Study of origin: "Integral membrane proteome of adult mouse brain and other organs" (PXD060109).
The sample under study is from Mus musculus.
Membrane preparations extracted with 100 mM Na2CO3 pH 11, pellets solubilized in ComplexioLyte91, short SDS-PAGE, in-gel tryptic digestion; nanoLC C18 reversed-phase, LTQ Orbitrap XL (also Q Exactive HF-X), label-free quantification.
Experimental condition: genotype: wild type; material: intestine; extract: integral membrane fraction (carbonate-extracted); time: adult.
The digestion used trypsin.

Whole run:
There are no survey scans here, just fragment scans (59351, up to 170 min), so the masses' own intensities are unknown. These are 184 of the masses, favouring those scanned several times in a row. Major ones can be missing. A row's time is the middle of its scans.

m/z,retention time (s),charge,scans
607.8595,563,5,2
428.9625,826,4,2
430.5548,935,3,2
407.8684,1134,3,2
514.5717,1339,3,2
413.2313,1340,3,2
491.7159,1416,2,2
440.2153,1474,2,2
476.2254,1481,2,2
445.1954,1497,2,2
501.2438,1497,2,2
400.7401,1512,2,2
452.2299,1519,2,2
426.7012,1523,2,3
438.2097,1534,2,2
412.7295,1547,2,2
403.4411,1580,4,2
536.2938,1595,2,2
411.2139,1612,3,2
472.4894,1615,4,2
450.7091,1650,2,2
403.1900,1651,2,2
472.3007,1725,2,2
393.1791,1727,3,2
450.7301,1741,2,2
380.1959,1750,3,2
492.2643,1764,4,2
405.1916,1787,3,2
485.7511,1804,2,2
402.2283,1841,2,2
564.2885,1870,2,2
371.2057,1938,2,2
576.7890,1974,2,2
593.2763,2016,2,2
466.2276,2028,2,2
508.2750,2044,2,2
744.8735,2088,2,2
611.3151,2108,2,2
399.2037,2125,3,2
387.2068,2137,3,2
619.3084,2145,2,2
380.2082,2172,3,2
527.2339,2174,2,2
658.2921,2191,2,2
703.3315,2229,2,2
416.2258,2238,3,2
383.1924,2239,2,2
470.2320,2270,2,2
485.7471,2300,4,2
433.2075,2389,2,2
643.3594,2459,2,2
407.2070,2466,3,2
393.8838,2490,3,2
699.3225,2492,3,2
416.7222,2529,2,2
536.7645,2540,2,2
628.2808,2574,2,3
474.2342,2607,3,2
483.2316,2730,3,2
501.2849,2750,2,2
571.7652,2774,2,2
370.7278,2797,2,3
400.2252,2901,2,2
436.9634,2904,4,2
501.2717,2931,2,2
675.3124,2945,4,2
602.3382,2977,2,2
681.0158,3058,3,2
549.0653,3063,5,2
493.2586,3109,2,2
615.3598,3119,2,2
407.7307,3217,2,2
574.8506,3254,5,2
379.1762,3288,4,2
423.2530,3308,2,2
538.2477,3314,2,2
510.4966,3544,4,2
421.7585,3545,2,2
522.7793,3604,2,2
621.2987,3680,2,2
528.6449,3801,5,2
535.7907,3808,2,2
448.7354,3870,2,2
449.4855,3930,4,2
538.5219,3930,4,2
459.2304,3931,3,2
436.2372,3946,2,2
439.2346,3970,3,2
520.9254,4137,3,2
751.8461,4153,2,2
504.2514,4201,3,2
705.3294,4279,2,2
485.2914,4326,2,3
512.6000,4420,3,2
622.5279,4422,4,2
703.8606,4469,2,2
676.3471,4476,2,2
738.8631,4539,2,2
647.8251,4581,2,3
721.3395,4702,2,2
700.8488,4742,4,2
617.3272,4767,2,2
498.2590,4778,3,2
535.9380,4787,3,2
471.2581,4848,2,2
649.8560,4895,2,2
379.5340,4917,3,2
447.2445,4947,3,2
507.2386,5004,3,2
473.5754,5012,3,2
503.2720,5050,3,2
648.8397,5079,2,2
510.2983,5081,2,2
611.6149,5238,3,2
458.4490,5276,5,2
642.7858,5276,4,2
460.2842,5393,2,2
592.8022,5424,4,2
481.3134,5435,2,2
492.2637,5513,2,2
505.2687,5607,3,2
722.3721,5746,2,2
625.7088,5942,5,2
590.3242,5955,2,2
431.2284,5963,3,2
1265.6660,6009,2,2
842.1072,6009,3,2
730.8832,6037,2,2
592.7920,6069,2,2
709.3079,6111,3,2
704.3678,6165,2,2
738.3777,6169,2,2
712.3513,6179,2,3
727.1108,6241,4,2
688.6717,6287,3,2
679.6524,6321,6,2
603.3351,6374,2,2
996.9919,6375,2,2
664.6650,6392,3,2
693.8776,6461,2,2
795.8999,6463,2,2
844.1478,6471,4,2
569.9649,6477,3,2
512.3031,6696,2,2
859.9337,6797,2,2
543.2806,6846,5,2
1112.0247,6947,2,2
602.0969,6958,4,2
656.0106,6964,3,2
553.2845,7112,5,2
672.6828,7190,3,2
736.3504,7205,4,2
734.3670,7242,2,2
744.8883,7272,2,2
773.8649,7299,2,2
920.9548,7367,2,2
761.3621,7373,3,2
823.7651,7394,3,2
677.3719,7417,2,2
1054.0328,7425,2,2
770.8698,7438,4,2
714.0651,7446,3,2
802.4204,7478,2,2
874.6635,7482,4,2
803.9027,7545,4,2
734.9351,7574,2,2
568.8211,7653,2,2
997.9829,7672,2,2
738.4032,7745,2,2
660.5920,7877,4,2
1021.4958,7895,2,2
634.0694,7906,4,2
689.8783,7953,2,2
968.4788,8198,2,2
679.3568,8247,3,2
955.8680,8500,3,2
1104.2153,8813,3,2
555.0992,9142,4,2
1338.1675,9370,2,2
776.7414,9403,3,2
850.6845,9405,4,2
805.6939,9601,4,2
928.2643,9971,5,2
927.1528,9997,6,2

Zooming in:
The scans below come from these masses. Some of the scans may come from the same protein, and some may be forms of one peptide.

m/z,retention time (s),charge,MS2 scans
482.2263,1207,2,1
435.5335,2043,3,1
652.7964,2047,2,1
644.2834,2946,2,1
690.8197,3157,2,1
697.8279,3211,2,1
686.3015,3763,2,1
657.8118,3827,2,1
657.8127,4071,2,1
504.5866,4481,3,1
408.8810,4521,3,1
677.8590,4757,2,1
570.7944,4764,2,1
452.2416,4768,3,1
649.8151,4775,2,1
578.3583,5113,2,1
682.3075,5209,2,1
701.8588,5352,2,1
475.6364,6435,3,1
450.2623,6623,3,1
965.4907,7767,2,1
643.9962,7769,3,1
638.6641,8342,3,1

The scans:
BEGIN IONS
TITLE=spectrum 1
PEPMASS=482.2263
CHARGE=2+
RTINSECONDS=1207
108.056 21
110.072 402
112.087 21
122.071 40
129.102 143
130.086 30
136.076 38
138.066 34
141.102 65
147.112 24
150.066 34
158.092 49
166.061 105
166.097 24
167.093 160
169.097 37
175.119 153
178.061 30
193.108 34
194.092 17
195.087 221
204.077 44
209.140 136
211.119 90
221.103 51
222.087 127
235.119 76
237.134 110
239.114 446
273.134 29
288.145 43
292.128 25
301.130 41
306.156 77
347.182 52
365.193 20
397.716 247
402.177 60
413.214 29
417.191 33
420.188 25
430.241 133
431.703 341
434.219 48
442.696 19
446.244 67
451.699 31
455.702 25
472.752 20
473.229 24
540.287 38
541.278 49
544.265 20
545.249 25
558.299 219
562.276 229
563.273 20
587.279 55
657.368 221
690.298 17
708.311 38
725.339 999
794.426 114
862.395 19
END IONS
Best candidate: THYQQMR
Probability: 99%
Source protein: Unconventional myosin-Ia (Myo1a, O88329)
Assigned peaks: 175.12 = y1, 306.16 = y2, 434.22 = y3, 562.28 = y4, 725.34 = y5, 862.40 = y6, 431.70 = y6^2+, 239.11 = b2, 402.18 = b3, 158.09 = y1-17, 417.19 = y3-17, 544.27 = y4-18, 545.25 = y4-17, 708.31 = y5-17, 221.10 = b2-18, 211.12 = a2, 273.13 = internal HY-28, 292.13 = internal YQ, 301.13 = internal HY, 420.19 = internal YQQ, 110.07 = imm(H), 112.09 = imm(R-17), 136.08 = imm(Y)
Apparently also in the isolation window: APHVQPSAR, charge 2, m/z 481.76; its peaks: 169.10 = b2, 430.24 = y4, 558.30 = y5, 657.37 = y6, 794.43 = y7

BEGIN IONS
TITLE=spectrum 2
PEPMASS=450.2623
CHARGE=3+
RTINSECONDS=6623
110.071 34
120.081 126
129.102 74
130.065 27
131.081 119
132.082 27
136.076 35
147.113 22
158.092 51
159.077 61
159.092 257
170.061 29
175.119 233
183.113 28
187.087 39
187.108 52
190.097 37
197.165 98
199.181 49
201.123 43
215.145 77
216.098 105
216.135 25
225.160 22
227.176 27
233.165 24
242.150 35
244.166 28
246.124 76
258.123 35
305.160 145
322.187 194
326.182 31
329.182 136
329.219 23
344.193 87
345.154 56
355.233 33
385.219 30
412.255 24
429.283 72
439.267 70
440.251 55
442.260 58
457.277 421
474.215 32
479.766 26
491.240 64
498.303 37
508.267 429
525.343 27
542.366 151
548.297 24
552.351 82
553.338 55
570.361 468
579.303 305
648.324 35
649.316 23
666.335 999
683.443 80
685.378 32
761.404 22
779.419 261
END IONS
Best candidate: KSQILISAWFR
Probability: 99%
Source protein: Unconventional myosin-Ia (Myo1a, O88329)
Assigned peaks: 175.12 = y1, 322.19 = y2, 508.27 = y3, 579.30 = y4, 666.34 = y5, 779.42 = y6, 216.14 = b2, 344.19 = b3, 457.28 = b4, 570.36 = b5, 683.44 = b6, 158.09 = y1-17, 305.16 = y2-17, 491.24 = y3-17, 246.12 = y3-17^2+, 648.32 = y5-18, 761.40 = y6-18, 326.18 = b3-18, 439.27 = b4-18, 440.25 = b4-17, 552.35 = b5-18, 553.34 = b5-17, 412.26 = b8-18^2+, 429.28 = a4, 542.37 = a5, 131.08 = internal SA-28, 159.08 = internal SA, 183.11 = internal IS-18, 199.18 = internal IL-28, 201.12 = internal IS, 216.10 = internal SQ, 227.18 = internal IL, 242.15 = internal QI, 258.12 = internal AW, 329.18 = internal SQI, 345.15 = internal SAW, 355.23 = internal QIL, 120.08 = imm(F), 159.09 = imm(W)

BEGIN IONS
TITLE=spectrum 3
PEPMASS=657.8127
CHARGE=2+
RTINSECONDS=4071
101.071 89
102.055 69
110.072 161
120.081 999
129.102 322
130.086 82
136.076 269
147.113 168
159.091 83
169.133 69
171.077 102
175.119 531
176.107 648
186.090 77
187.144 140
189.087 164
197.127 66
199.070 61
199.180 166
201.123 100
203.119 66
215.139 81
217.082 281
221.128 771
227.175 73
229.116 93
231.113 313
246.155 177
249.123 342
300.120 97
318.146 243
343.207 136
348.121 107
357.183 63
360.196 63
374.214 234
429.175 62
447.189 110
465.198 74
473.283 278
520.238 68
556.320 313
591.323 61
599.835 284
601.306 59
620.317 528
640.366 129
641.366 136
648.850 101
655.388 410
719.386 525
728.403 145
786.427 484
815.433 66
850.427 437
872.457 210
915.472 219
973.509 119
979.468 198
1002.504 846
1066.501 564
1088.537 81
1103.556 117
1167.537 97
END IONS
Best candidate: FTSEMVM[+15.9949]VQAR
Probability: 99%
Source protein: Unconventional myosin-Ia (Myo1a, O88329)
Assigned peaks: 175.12 = y1, 246.16 = y2, 374.21 = y3, 473.28 = y4, 620.32 = y5, 719.39 = y6, 360.20 = y6^2+, 850.43 = y7, 979.47 = y8, 1066.50 = y9, 249.12 = b2, 465.20 = b4, 357.18 = y3-17, 556.32 = y5-64, 655.39 = y6-64, 786.43 = y7-64, 915.47 = y8-64, 1002.50 = y9-64, 1103.56 = y10-64, 231.11 = b2-18, 318.15 = b3-18, 447.19 = b4-18, 221.13 = a2, 171.08 = internal TS-18, 189.09 = internal TS, 199.07 = internal SE-18, 217.08 = internal SE, 348.12 = internal SEM, 101.07 = imm(Q), 102.06 = imm(E), 120.08 = imm(F)

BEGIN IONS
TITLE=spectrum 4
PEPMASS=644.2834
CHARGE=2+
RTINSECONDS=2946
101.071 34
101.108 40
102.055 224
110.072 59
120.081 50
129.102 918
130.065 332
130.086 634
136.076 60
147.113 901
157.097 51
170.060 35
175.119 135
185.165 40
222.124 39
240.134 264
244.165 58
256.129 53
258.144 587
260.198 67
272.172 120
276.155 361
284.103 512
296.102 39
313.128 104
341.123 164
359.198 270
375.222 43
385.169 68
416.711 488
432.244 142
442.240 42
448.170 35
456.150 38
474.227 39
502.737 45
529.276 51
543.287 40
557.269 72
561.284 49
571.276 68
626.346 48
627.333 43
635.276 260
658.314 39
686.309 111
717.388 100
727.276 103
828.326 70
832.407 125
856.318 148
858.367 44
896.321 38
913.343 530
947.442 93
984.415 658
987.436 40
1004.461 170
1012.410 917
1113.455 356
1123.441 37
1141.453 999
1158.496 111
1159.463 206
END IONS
Best candidate: WN[-17.0265]GDDREGVEK
Probability: 75%
Source protein: Unconventional myosin-Ia (Myo1a, O88329), if the peptide is right
Assigned peaks: 147.11 = y1, 276.16 = y2, 375.22 = y3, 432.24 = y4, 561.28 = y5, 717.39 = y6, 359.20 = y6^2+, 832.41 = y7, 416.71 = y7^2+, 947.44 = y8, 474.23 = y8^2+, 1004.46 = y9, 502.74 = y9^2+, 284.10 = b2, 341.12 = b3, 456.15 = b4, 727.28 = b6, 856.32 = b7, 913.34 = b8, 1012.41 = b9, 1141.45 = b10, 129.10 = y1-18, 130.09 = y1-17, 258.14 = y2-18, 987.44 = y9-17, 896.32 = b8-17, 448.17 = b8-18^2+, 1123.44 = b10-18, 313.13 = a3, 828.33 = a7, 984.42 = a9, 1113.46 = a10, 635.28 = parent-18^2+, 157.10 = internal GV, 442.24 = internal REGV, 101.11 = imm(K), 102.06 = imm(E)

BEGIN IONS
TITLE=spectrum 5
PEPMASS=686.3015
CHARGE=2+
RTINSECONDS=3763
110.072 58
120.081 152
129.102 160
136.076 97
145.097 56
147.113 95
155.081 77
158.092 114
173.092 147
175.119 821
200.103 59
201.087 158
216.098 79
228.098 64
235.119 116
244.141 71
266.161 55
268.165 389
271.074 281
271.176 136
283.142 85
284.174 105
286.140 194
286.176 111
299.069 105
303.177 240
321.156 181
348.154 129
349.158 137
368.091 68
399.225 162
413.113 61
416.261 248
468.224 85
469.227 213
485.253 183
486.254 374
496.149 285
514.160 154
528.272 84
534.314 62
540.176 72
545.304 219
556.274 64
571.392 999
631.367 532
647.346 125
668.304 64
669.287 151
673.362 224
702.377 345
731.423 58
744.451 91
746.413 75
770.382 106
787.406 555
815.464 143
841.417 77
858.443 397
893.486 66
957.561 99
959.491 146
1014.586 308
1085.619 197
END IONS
Best candidate: C[+47.9847]FNTANQELQR
Probability: 85%
Source protein: Unconventional myosin-Ia (Myo1a, O88329)
Assigned peaks: 175.12 = y1, 303.18 = y2, 416.26 = y3, 545.30 = y4, 673.36 = y5, 787.41 = y6, 858.44 = y7, 959.49 = y8, 299.07 = b2, 413.11 = b3, 514.16 = b4, 158.09 = y1-17, 770.38 = y6-17, 841.42 = y7-17, 496.15 = b4-18, 271.07 = a2, 120.08 = imm(F)

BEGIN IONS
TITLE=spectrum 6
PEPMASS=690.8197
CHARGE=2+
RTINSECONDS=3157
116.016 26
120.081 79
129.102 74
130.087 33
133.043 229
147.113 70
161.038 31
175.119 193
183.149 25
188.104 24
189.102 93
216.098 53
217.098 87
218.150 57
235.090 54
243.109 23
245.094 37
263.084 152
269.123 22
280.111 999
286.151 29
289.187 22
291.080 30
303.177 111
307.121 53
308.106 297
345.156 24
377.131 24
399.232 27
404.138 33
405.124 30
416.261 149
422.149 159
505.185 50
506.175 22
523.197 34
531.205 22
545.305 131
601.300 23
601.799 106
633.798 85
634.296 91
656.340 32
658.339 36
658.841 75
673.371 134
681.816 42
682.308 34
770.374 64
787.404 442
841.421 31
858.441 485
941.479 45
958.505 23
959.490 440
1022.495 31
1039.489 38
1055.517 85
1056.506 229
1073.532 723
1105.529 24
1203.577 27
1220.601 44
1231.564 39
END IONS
Compared with scan 5, the neutral mass is about 9.04 Da heavier. Shared peaks include scan 5's y1, y2, y3, y4, y6, y7 and y8. Moved by the same mass: that scan's b2 to 308.11, b3 to 422.15, b4 to 523.20.
Best candidate: C[+57.0215]FNTANQELQR
Probability: 99%
Source protein: Unconventional myosin-Ia (Myo1a, O88329)
Assigned peaks: 175.12 = y1, 303.18 = y2, 416.26 = y3, 545.31 = y4, 787.40 = y6, 858.44 = y7, 959.49 = y8, 1073.53 = y9, 1220.60 = y10, 308.11 = b2, 422.15 = b3, 523.20 = b4, 286.15 = y2-17, 399.23 = y3-17, 656.34 = y5-17, 770.37 = y6-17, 841.42 = y7-17, 941.48 = y8-18, 1055.52 = y9-18, 1056.51 = y9-17, 1203.58 = y10-17, 601.80 = y10-18^2+, 404.14 = b3-18, 405.12 = b3-17, 505.19 = b4-18, 506.18 = b4-17, 133.04 = a1, 280.11 = a2, 681.82 = parent-18^2+, 682.31 = parent-17^2+, 188.10 = internal NT-28, 216.10 = internal NT, 243.11 = internal NQ, 120.08 = imm(F)

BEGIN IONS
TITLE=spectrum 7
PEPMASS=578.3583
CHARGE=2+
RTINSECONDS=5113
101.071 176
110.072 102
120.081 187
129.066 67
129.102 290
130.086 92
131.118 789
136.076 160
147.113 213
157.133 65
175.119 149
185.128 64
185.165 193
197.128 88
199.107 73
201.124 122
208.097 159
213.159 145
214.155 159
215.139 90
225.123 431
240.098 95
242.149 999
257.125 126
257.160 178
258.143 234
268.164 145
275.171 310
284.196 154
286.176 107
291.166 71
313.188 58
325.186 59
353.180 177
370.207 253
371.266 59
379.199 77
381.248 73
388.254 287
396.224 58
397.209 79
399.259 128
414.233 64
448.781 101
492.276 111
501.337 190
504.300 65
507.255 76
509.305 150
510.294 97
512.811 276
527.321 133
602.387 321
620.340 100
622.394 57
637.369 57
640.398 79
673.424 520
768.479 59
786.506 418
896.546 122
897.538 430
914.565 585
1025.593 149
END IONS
Best candidate: LQQLATLIQK
Probability: 99%
Source protein: Unconventional myosin-Ia (Myo1a, O88329)
Assigned peaks: 147.11 = y1, 275.17 = y2, 388.25 = y3, 501.34 = y4, 602.39 = y5, 673.42 = y6, 786.51 = y7, 914.57 = y8, 242.15 = b2, 370.21 = b3, 129.10 = y1-18, 130.09 = y1-17, 257.16 = y2-18, 258.14 = y2-17, 896.55 = y8-18, 897.54 = y8-17, 448.78 = y8-18^2+, 1025.59 = y9-17, 512.81 = y9-18^2+, 225.12 = b2-17, 353.18 = b3-17, 637.37 = b6-18, 214.16 = a2, 157.13 = internal LA-28, 185.13 = internal LA, 197.13 = internal TL-18, 215.14 = internal TL, 257.13 = internal QQ, 268.16 = internal LAT-18, 286.18 = internal LAT, 313.19 = internal QLA, 399.26 = internal LATL, 414.23 = internal QLAT, 101.07 = imm(Q)

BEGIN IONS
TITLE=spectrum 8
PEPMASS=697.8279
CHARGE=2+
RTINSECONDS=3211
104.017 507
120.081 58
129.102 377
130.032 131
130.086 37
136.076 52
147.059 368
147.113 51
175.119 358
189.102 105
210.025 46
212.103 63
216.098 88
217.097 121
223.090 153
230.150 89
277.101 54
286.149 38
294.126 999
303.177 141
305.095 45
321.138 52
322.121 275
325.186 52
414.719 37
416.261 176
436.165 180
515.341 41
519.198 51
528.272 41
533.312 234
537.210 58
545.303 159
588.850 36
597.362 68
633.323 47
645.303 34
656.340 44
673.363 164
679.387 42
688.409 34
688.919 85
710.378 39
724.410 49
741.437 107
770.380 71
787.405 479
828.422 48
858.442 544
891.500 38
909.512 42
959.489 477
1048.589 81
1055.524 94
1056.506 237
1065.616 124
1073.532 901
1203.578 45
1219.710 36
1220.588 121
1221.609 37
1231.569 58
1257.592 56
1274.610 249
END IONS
Compared with scan 6, the neutral mass is about 14.02 Da heavier. The peaks in common include scan 6's y1, y2, y3, y4, y6, y7, y8 and y9. Moved by the same mass: that scan's b2 to 322.12, b3 to 436.17, b4 to 537.21.
Best candidate: C[+71.0371]FNTANQELQR
Probability: 75%
Source protein: Unconventional myosin-Ia (Myo1a, O88329), if the peptide is right
Assigned peaks: 175.12 = y1, 303.18 = y2, 416.26 = y3, 545.30 = y4, 673.36 = y5, 787.41 = y6, 858.44 = y7, 959.49 = y8, 1073.53 = y9, 322.12 = b2, 436.17 = b3, 537.21 = b4, 286.15 = y2-17, 528.27 = y4-17, 656.34 = y5-17, 770.38 = y6-17, 1055.52 = y9-18, 1056.51 = y9-17, 1203.58 = y10-17, 519.20 = b4-18, 147.06 = a1, 294.13 = a2, 216.10 = internal NT, 120.08 = imm(F)

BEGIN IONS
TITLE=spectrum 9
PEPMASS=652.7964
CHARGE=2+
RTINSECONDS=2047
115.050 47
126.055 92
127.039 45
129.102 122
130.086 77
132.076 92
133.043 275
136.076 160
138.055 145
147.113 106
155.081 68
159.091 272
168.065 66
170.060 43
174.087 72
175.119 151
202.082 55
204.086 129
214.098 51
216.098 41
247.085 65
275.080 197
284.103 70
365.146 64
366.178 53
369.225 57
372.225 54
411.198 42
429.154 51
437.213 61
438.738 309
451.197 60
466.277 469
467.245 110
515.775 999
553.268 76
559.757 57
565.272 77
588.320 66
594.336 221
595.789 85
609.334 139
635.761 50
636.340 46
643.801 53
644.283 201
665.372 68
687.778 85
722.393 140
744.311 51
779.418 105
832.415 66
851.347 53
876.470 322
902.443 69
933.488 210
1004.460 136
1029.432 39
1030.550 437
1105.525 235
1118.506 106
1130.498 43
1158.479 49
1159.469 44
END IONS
Best candidate: WNGDDREGVEK
Probability: 99%
Source protein: Unconventional myosin-Ia (Myo1a, O88329)
Assigned peaks: 147.11 = y1, 832.42 = y7, 1004.46 = y9, 1118.51 = y10, 559.76 = y10^2+, 744.31 = b6, 1029.43 = b9, 1158.48 = b10, 129.10 = y1-18, 130.09 = y1-17, 284.10 = b2-17, 644.28 = parent-17^2+, 159.09 = imm(W)
Apparently also in the isolation window: GGC[+57.0215]PGPGGAGAPPPR, charge 2, m/z 652.81; its peaks: 115.05 = b2, 175.12 = y1, 275.08 = b3, 369.23 = y3, 429.15 = b5, 466.28 = y4, 594.34 = y6, 665.37 = y7, 722.39 = y8, 779.42 = y9, 876.47 = y10, 933.49 = y11, 1130.50 = b14

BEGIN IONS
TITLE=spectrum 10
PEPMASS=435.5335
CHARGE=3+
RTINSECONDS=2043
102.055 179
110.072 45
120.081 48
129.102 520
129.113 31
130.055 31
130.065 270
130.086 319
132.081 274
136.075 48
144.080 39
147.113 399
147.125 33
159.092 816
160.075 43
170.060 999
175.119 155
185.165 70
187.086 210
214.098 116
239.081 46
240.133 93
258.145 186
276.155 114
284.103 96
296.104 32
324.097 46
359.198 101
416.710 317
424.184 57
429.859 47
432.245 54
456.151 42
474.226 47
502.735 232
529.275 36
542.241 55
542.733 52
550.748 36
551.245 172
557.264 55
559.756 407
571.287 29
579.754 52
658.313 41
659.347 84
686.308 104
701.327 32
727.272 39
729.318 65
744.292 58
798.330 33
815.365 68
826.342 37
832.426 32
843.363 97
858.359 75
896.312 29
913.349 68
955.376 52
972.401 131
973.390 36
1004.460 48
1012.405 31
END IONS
The same neutral mass as scan 9, in a different charge state and at about the same time. Shared peaks include that scan's y1, y7, y9 and y10^2+.
Best candidate: WNGDDREGVEK
Probability: 99%
Source protein: Unconventional myosin-Ia (Myo1a, O88329)
Assigned peaks: 147.11 = y1, 276.16 = y2, 432.25 = y4, 359.20 = y6^2+, 832.43 = y7, 416.71 = y7^2+, 474.23 = y8^2+, 1004.46 = y9, 502.74 = y9^2+, 559.76 = y10^2+, 129.10 = y1-18, 130.09 = y1-17, 258.15 = y2-18, 550.75 = y10-18^2+, 551.25 = y10-17^2+, 284.10 = b2-17, 456.15 = b4-17, 727.27 = b6-17, 913.35 = b8-17, 1012.41 = b9-17, 429.86 = parent-17^3+, 102.06 = imm(E), 129.11 = imm(R), 159.09 = imm(W)

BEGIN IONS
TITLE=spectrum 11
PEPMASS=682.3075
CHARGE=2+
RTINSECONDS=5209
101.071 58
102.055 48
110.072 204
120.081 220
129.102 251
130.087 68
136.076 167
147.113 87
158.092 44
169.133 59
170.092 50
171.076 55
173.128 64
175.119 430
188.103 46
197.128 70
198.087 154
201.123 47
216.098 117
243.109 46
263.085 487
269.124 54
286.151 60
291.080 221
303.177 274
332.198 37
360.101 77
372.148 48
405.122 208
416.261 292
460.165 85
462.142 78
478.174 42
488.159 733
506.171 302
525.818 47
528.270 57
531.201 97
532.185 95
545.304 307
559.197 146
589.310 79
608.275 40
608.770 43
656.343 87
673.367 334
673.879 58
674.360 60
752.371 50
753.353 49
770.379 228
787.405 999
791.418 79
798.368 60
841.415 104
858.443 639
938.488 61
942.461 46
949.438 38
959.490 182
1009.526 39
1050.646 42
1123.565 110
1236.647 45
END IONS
Compared with scan 6, this peptide measures about 17.02 Da lighter. The peaks in common include scan 6's y1, y2, y3, y4, y6, y7 and y8. Moved by the same mass: scan 6's b2 to 291.08, b3 to 405.12, b4 to 506.17.
Best candidate: C[+39.9949]FNTANQELQR
Probability: 75%
Source protein: Unconventional myosin-Ia (Myo1a, O88329), if the peptide is right
Assigned peaks: 175.12 = y1, 303.18 = y2, 416.26 = y3, 545.30 = y4, 673.37 = y5, 787.41 = y6, 858.44 = y7, 959.49 = y8, 291.08 = b2, 405.12 = b3, 506.17 = b4, 158.09 = y1-17, 286.15 = y2-17, 770.38 = y6-17, 841.42 = y7-17, 942.46 = y8-17, 488.16 = b4-18, 559.20 = b5-18, 263.09 = a2, 478.17 = a4, 188.10 = internal NT-28, 198.09 = internal NT-18, 216.10 = internal NT, 243.11 = internal NQ, 101.07 = imm(Q), 102.06 = imm(E), 120.08 = imm(F)

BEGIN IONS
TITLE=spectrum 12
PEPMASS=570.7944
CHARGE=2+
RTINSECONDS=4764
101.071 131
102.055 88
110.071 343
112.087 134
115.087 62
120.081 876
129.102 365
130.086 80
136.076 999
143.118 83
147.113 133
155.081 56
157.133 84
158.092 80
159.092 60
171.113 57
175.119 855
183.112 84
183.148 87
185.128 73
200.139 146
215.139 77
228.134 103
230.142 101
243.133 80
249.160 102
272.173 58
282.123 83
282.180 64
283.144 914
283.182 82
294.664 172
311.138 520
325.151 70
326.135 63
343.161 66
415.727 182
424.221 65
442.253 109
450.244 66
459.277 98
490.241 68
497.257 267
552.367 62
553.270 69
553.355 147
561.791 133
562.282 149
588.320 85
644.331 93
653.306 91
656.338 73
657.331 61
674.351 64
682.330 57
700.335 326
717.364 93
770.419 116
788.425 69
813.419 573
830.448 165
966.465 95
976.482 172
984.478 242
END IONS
Best candidate: FYLEEQRR
Probability: 99%
Source protein: Unconventional myosin-Ia (Myo1a, O88329)
Assigned peaks: 175.12 = y1, 459.28 = y3, 588.32 = y4, 294.66 = y4^2+, 717.36 = y5, 830.45 = y6, 415.73 = y6^2+, 497.26 = y7^2+, 311.14 = b2, 424.22 = b3, 553.27 = b4, 966.47 = b7, 158.09 = y1-17, 442.25 = y3-17, 700.34 = y5-17, 813.42 = y6-17, 976.48 = y7-17, 283.14 = a2, 561.79 = parent-18^2+, 562.28 = parent-17^2+, 215.14 = internal LE-28, 243.13 = internal LE, 101.07 = imm(Q), 102.06 = imm(E), 112.09 = imm(R-17), 120.08 = imm(F), 136.08 = imm(Y)

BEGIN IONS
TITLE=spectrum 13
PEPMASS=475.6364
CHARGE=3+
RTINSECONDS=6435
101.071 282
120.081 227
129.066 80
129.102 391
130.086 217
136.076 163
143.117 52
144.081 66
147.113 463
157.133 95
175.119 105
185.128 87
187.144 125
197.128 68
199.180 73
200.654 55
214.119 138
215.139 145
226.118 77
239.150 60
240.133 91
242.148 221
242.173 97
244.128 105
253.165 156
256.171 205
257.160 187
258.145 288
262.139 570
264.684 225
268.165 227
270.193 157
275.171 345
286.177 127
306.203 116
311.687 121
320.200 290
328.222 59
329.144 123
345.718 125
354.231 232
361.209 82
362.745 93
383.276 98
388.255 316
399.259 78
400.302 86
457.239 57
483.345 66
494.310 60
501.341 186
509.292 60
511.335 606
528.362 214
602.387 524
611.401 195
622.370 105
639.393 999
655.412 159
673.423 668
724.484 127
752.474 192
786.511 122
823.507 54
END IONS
Compared with scan 7, this peptide measures about 269.19 Da heavier. Shared peaks include scan 7's y1, y2, y3, y4, y5, y6 and y7. Shifted by that mass: scan 7's b2 to 511.34 (b4 here), b3 to 639.39 (b5 here).
Best candidate: LRLQQLATLIQK
Probability: 99%
Source protein: Unconventional myosin-Ia (Myo1a, O88329)
Assigned peaks: 147.11 = y1, 275.17 = y2, 388.26 = y3, 501.34 = y4, 602.39 = y5, 673.42 = y6, 786.51 = y7, 270.19 = b2, 383.28 = b3, 511.34 = b4, 256.17 = b4^2+, 639.39 = b5, 320.20 = b5^2+, 752.47 = b6, 823.51 = b7, 129.10 = y1-18, 130.09 = y1-17, 257.16 = y2-18, 258.15 = y2-17, 655.41 = y6-18, 253.17 = b2-17, 494.31 = b4-17, 622.37 = b5-17, 311.69 = b5-17^2+, 611.40 = a5, 724.48 = a6, 157.13 = internal LA-28, 185.13 = internal LA, 187.14 = internal TL-28, 197.13 = internal TL-18, 215.14 = internal TL, 242.15 = internal LQ, 268.17 = internal LAT-18, 286.18 = internal LAT, 328.22 = internal TLI, 399.26 = internal LATL, 101.07 = imm(Q)

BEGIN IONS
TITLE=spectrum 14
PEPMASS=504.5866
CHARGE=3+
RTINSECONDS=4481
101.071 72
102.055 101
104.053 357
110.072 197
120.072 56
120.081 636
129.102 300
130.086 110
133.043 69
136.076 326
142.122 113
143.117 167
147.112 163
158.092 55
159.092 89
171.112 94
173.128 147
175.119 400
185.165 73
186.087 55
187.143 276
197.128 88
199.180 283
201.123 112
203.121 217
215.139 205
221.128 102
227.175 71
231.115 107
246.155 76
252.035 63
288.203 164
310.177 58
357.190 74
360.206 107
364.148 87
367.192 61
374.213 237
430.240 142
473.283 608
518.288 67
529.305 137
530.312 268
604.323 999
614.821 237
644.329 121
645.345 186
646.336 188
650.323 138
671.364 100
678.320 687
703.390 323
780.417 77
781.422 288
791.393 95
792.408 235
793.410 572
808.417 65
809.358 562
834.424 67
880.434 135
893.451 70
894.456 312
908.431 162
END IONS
Compared with scan 3, the neutral mass is about 197.13 Da heavier. The peaks in common include that scan's y1, y2, y3 and y4.
Best candidate: GRFTSEMVMVQAR
Probability: 99%
Source protein: Unconventional myosin-Ia (Myo1a, O88329)
Assigned peaks: 175.12 = y1, 246.16 = y2, 374.21 = y3, 473.28 = y4, 604.32 = y5, 703.39 = y6, 834.42 = y7, 678.32 = b6, 809.36 = b7, 908.43 = b8, 158.09 = y1-17, 357.19 = y3-17, 650.32 = a6, 880.43 = a8, 203.12 = internal MV-28, 231.12 = internal MV, 101.07 = imm(Q), 102.06 = imm(E), 104.05 = imm(M), 120.08 = imm(F)

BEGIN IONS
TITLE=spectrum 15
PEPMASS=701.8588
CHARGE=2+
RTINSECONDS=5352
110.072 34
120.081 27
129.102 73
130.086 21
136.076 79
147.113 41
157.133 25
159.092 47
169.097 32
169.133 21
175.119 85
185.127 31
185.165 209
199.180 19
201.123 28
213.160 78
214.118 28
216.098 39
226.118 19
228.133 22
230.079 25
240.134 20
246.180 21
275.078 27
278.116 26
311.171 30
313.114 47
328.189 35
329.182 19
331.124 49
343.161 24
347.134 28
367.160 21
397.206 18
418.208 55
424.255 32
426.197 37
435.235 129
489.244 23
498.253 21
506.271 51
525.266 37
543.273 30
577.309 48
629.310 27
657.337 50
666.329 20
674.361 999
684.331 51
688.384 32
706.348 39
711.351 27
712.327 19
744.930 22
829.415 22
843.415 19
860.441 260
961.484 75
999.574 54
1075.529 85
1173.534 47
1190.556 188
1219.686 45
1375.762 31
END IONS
Best candidate: VLDNTWPAAPYR
Probability: 99%
Source protein: Unconventional myosin-Ia (Myo1a, O88329)
Assigned peaks: 175.12 = y1, 435.24 = y3, 506.27 = y4, 577.31 = y5, 674.36 = y6, 860.44 = y7, 961.48 = y8, 1075.53 = y9, 1190.56 = y10, 213.16 = b2, 328.19 = b3, 543.27 = b5, 418.21 = y3-17, 489.24 = y4-17, 657.34 = y6-17, 843.42 = y7-17, 1173.53 = y10-17, 525.27 = b5-18, 711.35 = b6-18, 712.33 = b6-17, 185.17 = a2, 169.10 = internal PA, 216.10 = internal NT, 230.08 = internal DN, 240.13 = internal PAA, 313.11 = internal DNT-18, 331.12 = internal DNT, 343.16 = internal LDN, 136.08 = imm(Y), 159.09 = imm(W)

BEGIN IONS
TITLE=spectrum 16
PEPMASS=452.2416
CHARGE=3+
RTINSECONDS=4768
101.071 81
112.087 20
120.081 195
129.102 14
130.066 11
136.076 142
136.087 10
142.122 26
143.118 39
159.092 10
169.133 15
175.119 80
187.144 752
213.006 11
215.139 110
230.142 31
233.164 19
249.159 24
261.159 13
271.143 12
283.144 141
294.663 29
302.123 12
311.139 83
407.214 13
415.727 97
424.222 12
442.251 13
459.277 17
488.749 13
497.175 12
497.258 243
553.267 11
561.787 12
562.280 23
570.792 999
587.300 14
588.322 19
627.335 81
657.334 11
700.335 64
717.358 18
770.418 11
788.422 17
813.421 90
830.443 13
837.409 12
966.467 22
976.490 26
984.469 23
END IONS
Compared with scan 12, the neutral mass is about 214.13 Da heavier. Recurring here: scan 12's y1, y3, y4, y4^2+, y5, y6, y6^2+ and y7^2+.
Best candidate: TLFYLEEQRR
Probability: 99%
Source protein: Unconventional myosin-Ia (Myo1a, O88329)
Assigned peaks: 175.12 = y1, 459.28 = y3, 230.14 = y3^2+, 588.32 = y4, 294.66 = y4^2+, 717.36 = y5, 830.44 = y6, 415.73 = y6^2+, 497.26 = y7^2+, 570.79 = y8^2+, 627.34 = y9^2+, 215.14 = b2, 442.25 = y3-17, 700.34 = y5-17, 813.42 = y6-17, 407.21 = y6-17^2+, 976.49 = y7-17, 488.75 = y7-17^2+, 561.79 = y8-18^2+, 562.28 = y8-17^2+, 187.14 = a2, 233.16 = internal LF-28, 261.16 = internal LF, 283.14 = internal FY-28, 311.14 = internal FY, 424.22 = internal LFY, 553.27 = internal FYLE, 101.07 = imm(Q), 112.09 = imm(R-17), 120.08 = imm(F), 136.08 = imm(Y)

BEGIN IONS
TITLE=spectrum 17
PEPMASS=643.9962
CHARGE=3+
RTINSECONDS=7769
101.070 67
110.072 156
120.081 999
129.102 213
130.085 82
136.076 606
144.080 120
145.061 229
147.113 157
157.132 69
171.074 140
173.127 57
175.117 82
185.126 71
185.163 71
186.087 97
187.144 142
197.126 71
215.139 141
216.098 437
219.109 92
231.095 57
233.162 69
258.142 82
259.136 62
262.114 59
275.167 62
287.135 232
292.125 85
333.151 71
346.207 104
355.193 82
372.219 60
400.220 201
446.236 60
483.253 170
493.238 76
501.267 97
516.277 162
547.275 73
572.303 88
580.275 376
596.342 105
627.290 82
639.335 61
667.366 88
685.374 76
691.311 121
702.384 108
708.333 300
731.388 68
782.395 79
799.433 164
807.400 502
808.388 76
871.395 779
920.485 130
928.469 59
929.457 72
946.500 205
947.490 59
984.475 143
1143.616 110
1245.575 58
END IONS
Best candidate: SGAALTLANFIYQSM[+15.9949]AQK
Probability: 99%
Source protein: Unconventional myosin-Ia (Myo1a, O88329)
Assigned peaks: 147.11 = y1, 275.17 = y2, 346.21 = y3, 493.24 = y4, 580.28 = y5, 708.33 = y6, 871.40 = y7, 984.48 = y8, 1245.58 = y10, 572.30 = y15^3+, 145.06 = b2, 216.10 = b3, 287.14 = b4, 400.22 = b5, 501.27 = b6, 799.43 = b9, 946.50 = b10, 129.10 = y1-18, 130.09 = y1-17, 258.14 = y2-17, 516.28 = y5-64, 691.31 = y6-17, 807.40 = y7-64, 920.49 = y8-64, 483.25 = b6-18, 596.34 = b7-18, 667.37 = b8-18, 782.40 = b9-17, 929.46 = b10-17, 186.09 = internal AN, 187.14 = internal LT-28, 215.14 = internal LT, 101.07 = imm(Q), 120.08 = imm(F), 136.08 = imm(Y)

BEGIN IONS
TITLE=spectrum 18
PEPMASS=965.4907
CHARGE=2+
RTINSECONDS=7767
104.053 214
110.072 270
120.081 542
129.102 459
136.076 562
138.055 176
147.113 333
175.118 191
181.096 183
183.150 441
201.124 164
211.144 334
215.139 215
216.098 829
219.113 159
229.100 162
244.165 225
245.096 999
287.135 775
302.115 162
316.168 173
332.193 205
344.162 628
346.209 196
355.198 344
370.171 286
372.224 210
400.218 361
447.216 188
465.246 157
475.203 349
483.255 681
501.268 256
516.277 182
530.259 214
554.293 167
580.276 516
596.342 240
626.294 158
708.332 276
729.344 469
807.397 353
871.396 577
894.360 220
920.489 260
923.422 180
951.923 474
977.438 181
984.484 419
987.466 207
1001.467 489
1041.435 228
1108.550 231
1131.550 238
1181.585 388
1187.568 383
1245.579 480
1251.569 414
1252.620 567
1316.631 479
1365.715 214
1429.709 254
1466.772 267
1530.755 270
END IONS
The same neutral mass as scan 17, in a different charge state and at about the same time. The peaks in common include that scan's b6, y1, y3, y5, y6, y7, y8 and y10.
Best candidate: SGAALTLANFIYQSM[+15.9949]AQK
Probability: 99%
Source protein: Unconventional myosin-Ia (Myo1a, O88329)
Assigned peaks: 147.11 = y1, 346.21 = y3, 580.28 = y5, 708.33 = y6, 871.40 = y7, 984.48 = y8, 1131.55 = y9, 1245.58 = y10, 1316.63 = y11, 1429.71 = y12, 1530.76 = y13, 216.10 = b3, 287.14 = b4, 400.22 = b5, 501.27 = b6, 129.10 = y1-18, 516.28 = y5-64, 807.40 = y7-64, 920.49 = y8-64, 1365.72 = y12-64, 1466.77 = y13-64, 483.26 = b6-18, 596.34 = b7-18, 372.22 = a5, 104.05 = imm(M), 120.08 = imm(F), 136.08 = imm(Y)

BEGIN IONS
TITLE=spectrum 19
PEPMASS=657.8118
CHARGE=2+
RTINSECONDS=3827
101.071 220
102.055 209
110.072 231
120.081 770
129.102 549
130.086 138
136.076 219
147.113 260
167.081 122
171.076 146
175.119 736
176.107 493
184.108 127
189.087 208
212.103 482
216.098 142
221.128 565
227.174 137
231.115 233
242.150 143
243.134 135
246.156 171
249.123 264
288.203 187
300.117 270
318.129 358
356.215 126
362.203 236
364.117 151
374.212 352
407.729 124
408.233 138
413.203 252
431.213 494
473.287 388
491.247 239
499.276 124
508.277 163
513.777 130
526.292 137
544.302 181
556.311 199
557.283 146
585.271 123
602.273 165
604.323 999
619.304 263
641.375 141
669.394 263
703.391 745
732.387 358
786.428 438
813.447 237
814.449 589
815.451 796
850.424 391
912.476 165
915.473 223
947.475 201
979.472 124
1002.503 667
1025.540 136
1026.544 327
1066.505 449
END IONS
The same precursor as scan 3, but 4 min earlier. A modification may sit on another residue here, which would move the fragments between the two sites. Recurring here: that scan's b2, y1, y2, y3, y4, y7, y8 and y9.
Best candidate: FTSEM[+15.9949]VMVQAR
Probability: 99%
Source protein: Unconventional myosin-Ia (Myo1a, O88329)
Assigned peaks: 175.12 = y1, 246.16 = y2, 374.21 = y3, 473.29 = y4, 604.32 = y5, 703.39 = y6, 850.42 = y7, 979.47 = y8, 1066.51 = y9, 249.12 = b2, 786.43 = y7-64, 915.47 = y8-64, 1002.50 = y9-64, 231.12 = b2-18, 221.13 = a2, 300.12 = internal TSE-18, 318.13 = internal TSE, 364.12 = internal SEM[+15.9949], 101.07 = imm(Q), 102.06 = imm(E), 120.08 = imm(F)
Apparently also in the isolation window: GAIKDALNENSQLQESQK, charge 3, m/z 658.34; its peaks: 147.11 = y1, 242.15 = b3, 362.20 = y3, 491.25 = y4, 556.31 = b6, 619.30 = y5, 669.39 = b7, 732.39 = y6, 912.48 = b9, 947.48 = y8

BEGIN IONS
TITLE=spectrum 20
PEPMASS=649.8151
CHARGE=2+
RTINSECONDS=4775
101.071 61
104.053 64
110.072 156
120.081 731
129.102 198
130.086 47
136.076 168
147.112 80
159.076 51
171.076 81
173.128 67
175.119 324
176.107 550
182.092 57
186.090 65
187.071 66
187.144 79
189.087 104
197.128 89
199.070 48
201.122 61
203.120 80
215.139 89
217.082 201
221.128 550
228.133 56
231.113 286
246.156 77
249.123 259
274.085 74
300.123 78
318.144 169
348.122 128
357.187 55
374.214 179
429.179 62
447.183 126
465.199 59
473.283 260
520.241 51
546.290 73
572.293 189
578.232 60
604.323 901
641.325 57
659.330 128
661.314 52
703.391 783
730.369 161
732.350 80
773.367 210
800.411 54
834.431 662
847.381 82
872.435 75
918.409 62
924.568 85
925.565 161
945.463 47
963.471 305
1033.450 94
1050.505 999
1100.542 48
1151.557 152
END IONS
Relative to scan 19, this peptide measures about 15.99 Da lighter. Recurring here: that scan's b2, y1, y2, y3, y4, y5 and y6. Shifted by that mass: that scan's y7 to 834.43, y8 to 963.47, y9 to 1050.51.
Best candidate: FTSEMVMVQAR
Probability: 99%
Source protein: Unconventional myosin-Ia (Myo1a, O88329)
Assigned peaks: 175.12 = y1, 246.16 = y2, 374.21 = y3, 473.28 = y4, 604.32 = y5, 703.39 = y6, 834.43 = y7, 963.47 = y8, 1050.51 = y9, 1151.56 = y10, 249.12 = b2, 465.20 = b4, 357.19 = y3-17, 945.46 = y8-18, 231.11 = b2-18, 318.14 = b3-18, 447.18 = b4-18, 578.23 = b5-18, 221.13 = a2, 171.08 = internal TS-18, 189.09 = internal TS, 199.07 = internal SE-18, 217.08 = internal SE, 228.13 = internal VQ, 348.12 = internal SEM, 101.07 = imm(Q), 104.05 = imm(M), 120.08 = imm(F)

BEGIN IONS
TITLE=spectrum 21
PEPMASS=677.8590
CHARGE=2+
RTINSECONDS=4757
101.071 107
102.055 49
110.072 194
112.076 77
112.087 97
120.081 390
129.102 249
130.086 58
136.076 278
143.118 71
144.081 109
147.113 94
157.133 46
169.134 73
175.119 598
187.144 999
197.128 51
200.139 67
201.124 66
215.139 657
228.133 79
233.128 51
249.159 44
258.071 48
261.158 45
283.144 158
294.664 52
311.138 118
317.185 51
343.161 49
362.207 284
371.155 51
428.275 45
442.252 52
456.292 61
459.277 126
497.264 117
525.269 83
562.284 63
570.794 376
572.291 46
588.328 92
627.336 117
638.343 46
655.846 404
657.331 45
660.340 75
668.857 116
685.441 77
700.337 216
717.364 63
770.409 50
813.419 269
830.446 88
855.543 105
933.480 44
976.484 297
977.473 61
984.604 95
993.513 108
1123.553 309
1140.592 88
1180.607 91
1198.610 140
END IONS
Same neutral mass as scan 16, at another charge and at about the same time. Recurring here: scan 16's y1, y3, y4, y5, y6, y7^2+, y8^2+ and y9^2+.
Best candidate: TLFYLEEQRR
Probability: 99%
Source protein: Unconventional myosin-Ia (Myo1a, O88329)
Assigned peaks: 175.12 = y1, 459.28 = y3, 588.33 = y4, 717.36 = y5, 830.45 = y6, 993.51 = y7, 497.26 = y7^2+, 1140.59 = y8, 570.79 = y8^2+, 627.34 = y9^2+, 215.14 = b2, 362.21 = b3, 525.27 = b4, 1180.61 = b9, 442.25 = y3-17, 700.34 = y5-17, 813.42 = y6-17, 976.48 = y7-17, 1123.55 = y8-17, 562.28 = y8-17^2+, 197.13 = b2-18, 187.14 = a2, 668.86 = parent-18^2+, 261.16 = internal LF, 283.14 = internal FY-28, 311.14 = internal FY, 101.07 = imm(Q), 102.06 = imm(E), 112.09 = imm(R-17), 120.08 = imm(F), 136.08 = imm(Y)

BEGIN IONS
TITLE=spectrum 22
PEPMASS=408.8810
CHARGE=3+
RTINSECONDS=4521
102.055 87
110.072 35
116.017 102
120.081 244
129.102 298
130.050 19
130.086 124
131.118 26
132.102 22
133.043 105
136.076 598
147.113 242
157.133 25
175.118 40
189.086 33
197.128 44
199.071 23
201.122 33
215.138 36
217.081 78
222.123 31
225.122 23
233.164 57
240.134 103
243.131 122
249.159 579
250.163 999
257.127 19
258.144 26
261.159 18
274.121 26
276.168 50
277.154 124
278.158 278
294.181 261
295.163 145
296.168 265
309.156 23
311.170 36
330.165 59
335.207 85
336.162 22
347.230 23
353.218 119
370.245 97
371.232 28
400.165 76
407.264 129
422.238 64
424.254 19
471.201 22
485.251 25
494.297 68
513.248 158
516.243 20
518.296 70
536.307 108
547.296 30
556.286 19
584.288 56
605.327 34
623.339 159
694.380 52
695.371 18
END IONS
Best candidate: EKLC[+57.0215]ASELFK
Probability: 99%
Source protein: Unconventional myosin-Ia (Myo1a, O88329)
Assigned peaks: 147.11 = y1, 294.18 = y2, 407.26 = y3, 536.31 = y4, 623.34 = y5, 694.38 = y6, 258.14 = b2, 371.23 = b3, 129.10 = y1-18, 130.09 = y1-17, 277.15 = y2-17, 518.30 = y4-18, 605.33 = y5-18, 240.13 = b2-18, 353.22 = b3-18, 513.25 = b4-18, 257.13 = b4-18^2+, 584.29 = b5-18, 336.16 = b6-18^2+, 102.06 = a1, 330.17 = internal SEL, 120.08 = imm(F), 133.04 = imm(C(cam))

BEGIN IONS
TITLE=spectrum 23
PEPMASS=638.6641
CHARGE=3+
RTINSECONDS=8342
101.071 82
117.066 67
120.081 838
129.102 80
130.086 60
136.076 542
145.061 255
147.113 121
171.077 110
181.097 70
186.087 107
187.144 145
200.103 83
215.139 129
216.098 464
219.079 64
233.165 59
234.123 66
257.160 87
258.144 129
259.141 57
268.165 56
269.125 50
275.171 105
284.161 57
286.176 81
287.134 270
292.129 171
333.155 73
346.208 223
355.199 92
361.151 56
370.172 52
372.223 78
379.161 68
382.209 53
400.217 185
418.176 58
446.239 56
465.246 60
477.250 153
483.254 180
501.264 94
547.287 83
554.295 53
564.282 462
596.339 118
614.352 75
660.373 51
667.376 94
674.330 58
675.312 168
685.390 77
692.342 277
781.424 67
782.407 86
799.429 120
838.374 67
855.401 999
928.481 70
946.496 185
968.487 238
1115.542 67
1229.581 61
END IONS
Relative to scan 17, this peptide measures about 16.00 Da lighter. The peaks in common include that scan's b4, b5, b6, b9, b10, y1, y2 and y3. Moved by the same mass: that scan's y4 to 477.25, y5 to 564.28, y6 to 692.34, y7 to 855.40, y8 to 968.49.
Best candidate: SGAALTLANFIYQSMAQK
Probability: 99%
Source protein: Unconventional myosin-Ia (Myo1a, O88329)
Assigned peaks: 147.11 = y1, 275.17 = y2, 346.21 = y3, 477.25 = y4, 564.28 = y5, 692.34 = y6, 855.40 = y7, 968.49 = y8, 1115.54 = y9, 1229.58 = y10, 145.06 = b2, 216.10 = b3, 287.13 = b4, 400.22 = b5, 501.26 = b6, 614.35 = b7, 685.39 = b8, 799.43 = b9, 946.50 = b10, 129.10 = y1-18, 130.09 = y1-17, 257.16 = y2-18, 258.14 = y2-17, 674.33 = y6-18, 675.31 = y6-17, 838.37 = y7-17, 269.13 = b4-18, 382.21 = b5-18, 483.25 = b6-18, 596.34 = b7-18, 667.38 = b8-18, 781.42 = b9-18, 782.41 = b9-17, 928.48 = b10-18, 117.07 = a2, 259.14 = a4, 372.22 = a5, 186.09 = internal AN, 187.14 = internal LT-28, 200.10 = internal AQ, 215.14 = internal LT, 219.08 = internal SM, 268.17 = internal ALT-18, 286.18 = internal ALT, 292.13 = internal YQ, 333.16 = internal ANF, 361.15 = internal YQS-18, 379.16 = internal YQS, 418.18 = internal QSMA, 446.24 = internal LANF, 101.07 = imm(Q), 120.08 = imm(F), 136.08 = imm(Y)

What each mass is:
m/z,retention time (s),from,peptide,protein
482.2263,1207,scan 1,THYQQMR,Myo1a
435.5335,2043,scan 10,WNGDDREGVEK,Myo1a
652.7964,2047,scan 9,WNGDDREGVEK,Myo1a
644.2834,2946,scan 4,WN[-17.0265]GDDREGVEK (uncertain),"Myo1a, if the peptide is right"
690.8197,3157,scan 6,C[+57.0215]FNTANQELQR,Myo1a
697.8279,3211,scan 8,C[+71.0371]FNTANQELQR (uncertain),"Myo1a, if the peptide is right"
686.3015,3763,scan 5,C[+47.9847]FNTANQELQR,Myo1a
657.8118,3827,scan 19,FTSEM[+15.9949]VMVQAR,Myo1a
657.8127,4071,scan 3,FTSEMVM[+15.9949]VQAR,Myo1a
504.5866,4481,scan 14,GRFTSEMVMVQAR,Myo1a
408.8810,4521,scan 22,EKLC[+57.0215]ASELFK,Myo1a
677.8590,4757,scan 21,TLFYLEEQRR,Myo1a
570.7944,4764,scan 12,FYLEEQRR,Myo1a
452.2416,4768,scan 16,TLFYLEEQRR,Myo1a
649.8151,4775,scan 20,FTSEMVMVQAR,Myo1a
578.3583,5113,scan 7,LQQLATLIQK,Myo1a
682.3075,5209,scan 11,C[+39.9949]FNTANQELQR (uncertain),"Myo1a, if the peptide is right"
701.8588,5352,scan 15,VLDNTWPAAPYR,Myo1a
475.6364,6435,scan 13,LRLQQLATLIQK,Myo1a
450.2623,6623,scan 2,KSQILISAWFR,Myo1a
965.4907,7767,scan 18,SGAALTLANFIYQSM[+15.9949]AQK,Myo1a
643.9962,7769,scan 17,SGAALTLANFIYQSM[+15.9949]AQK,Myo1a
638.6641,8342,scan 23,SGAALTLANFIYQSMAQK,Myo1a

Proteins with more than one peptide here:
- Scans 1, 2, 3, 5, 6, 7, 9, 10, 12, 13, 14, 15, 16, 17, 18, 19, 20, 21, 22 and 23: 13 peptides of Unconventional myosin-Ia (Myo1a, O88329). These scans cover residues 598-610, 649-659, 685-706, 715-732, 769-786, 800-822 and 846-855 of its 1043 residues. Scans 4, 8 and 11 may belong here too.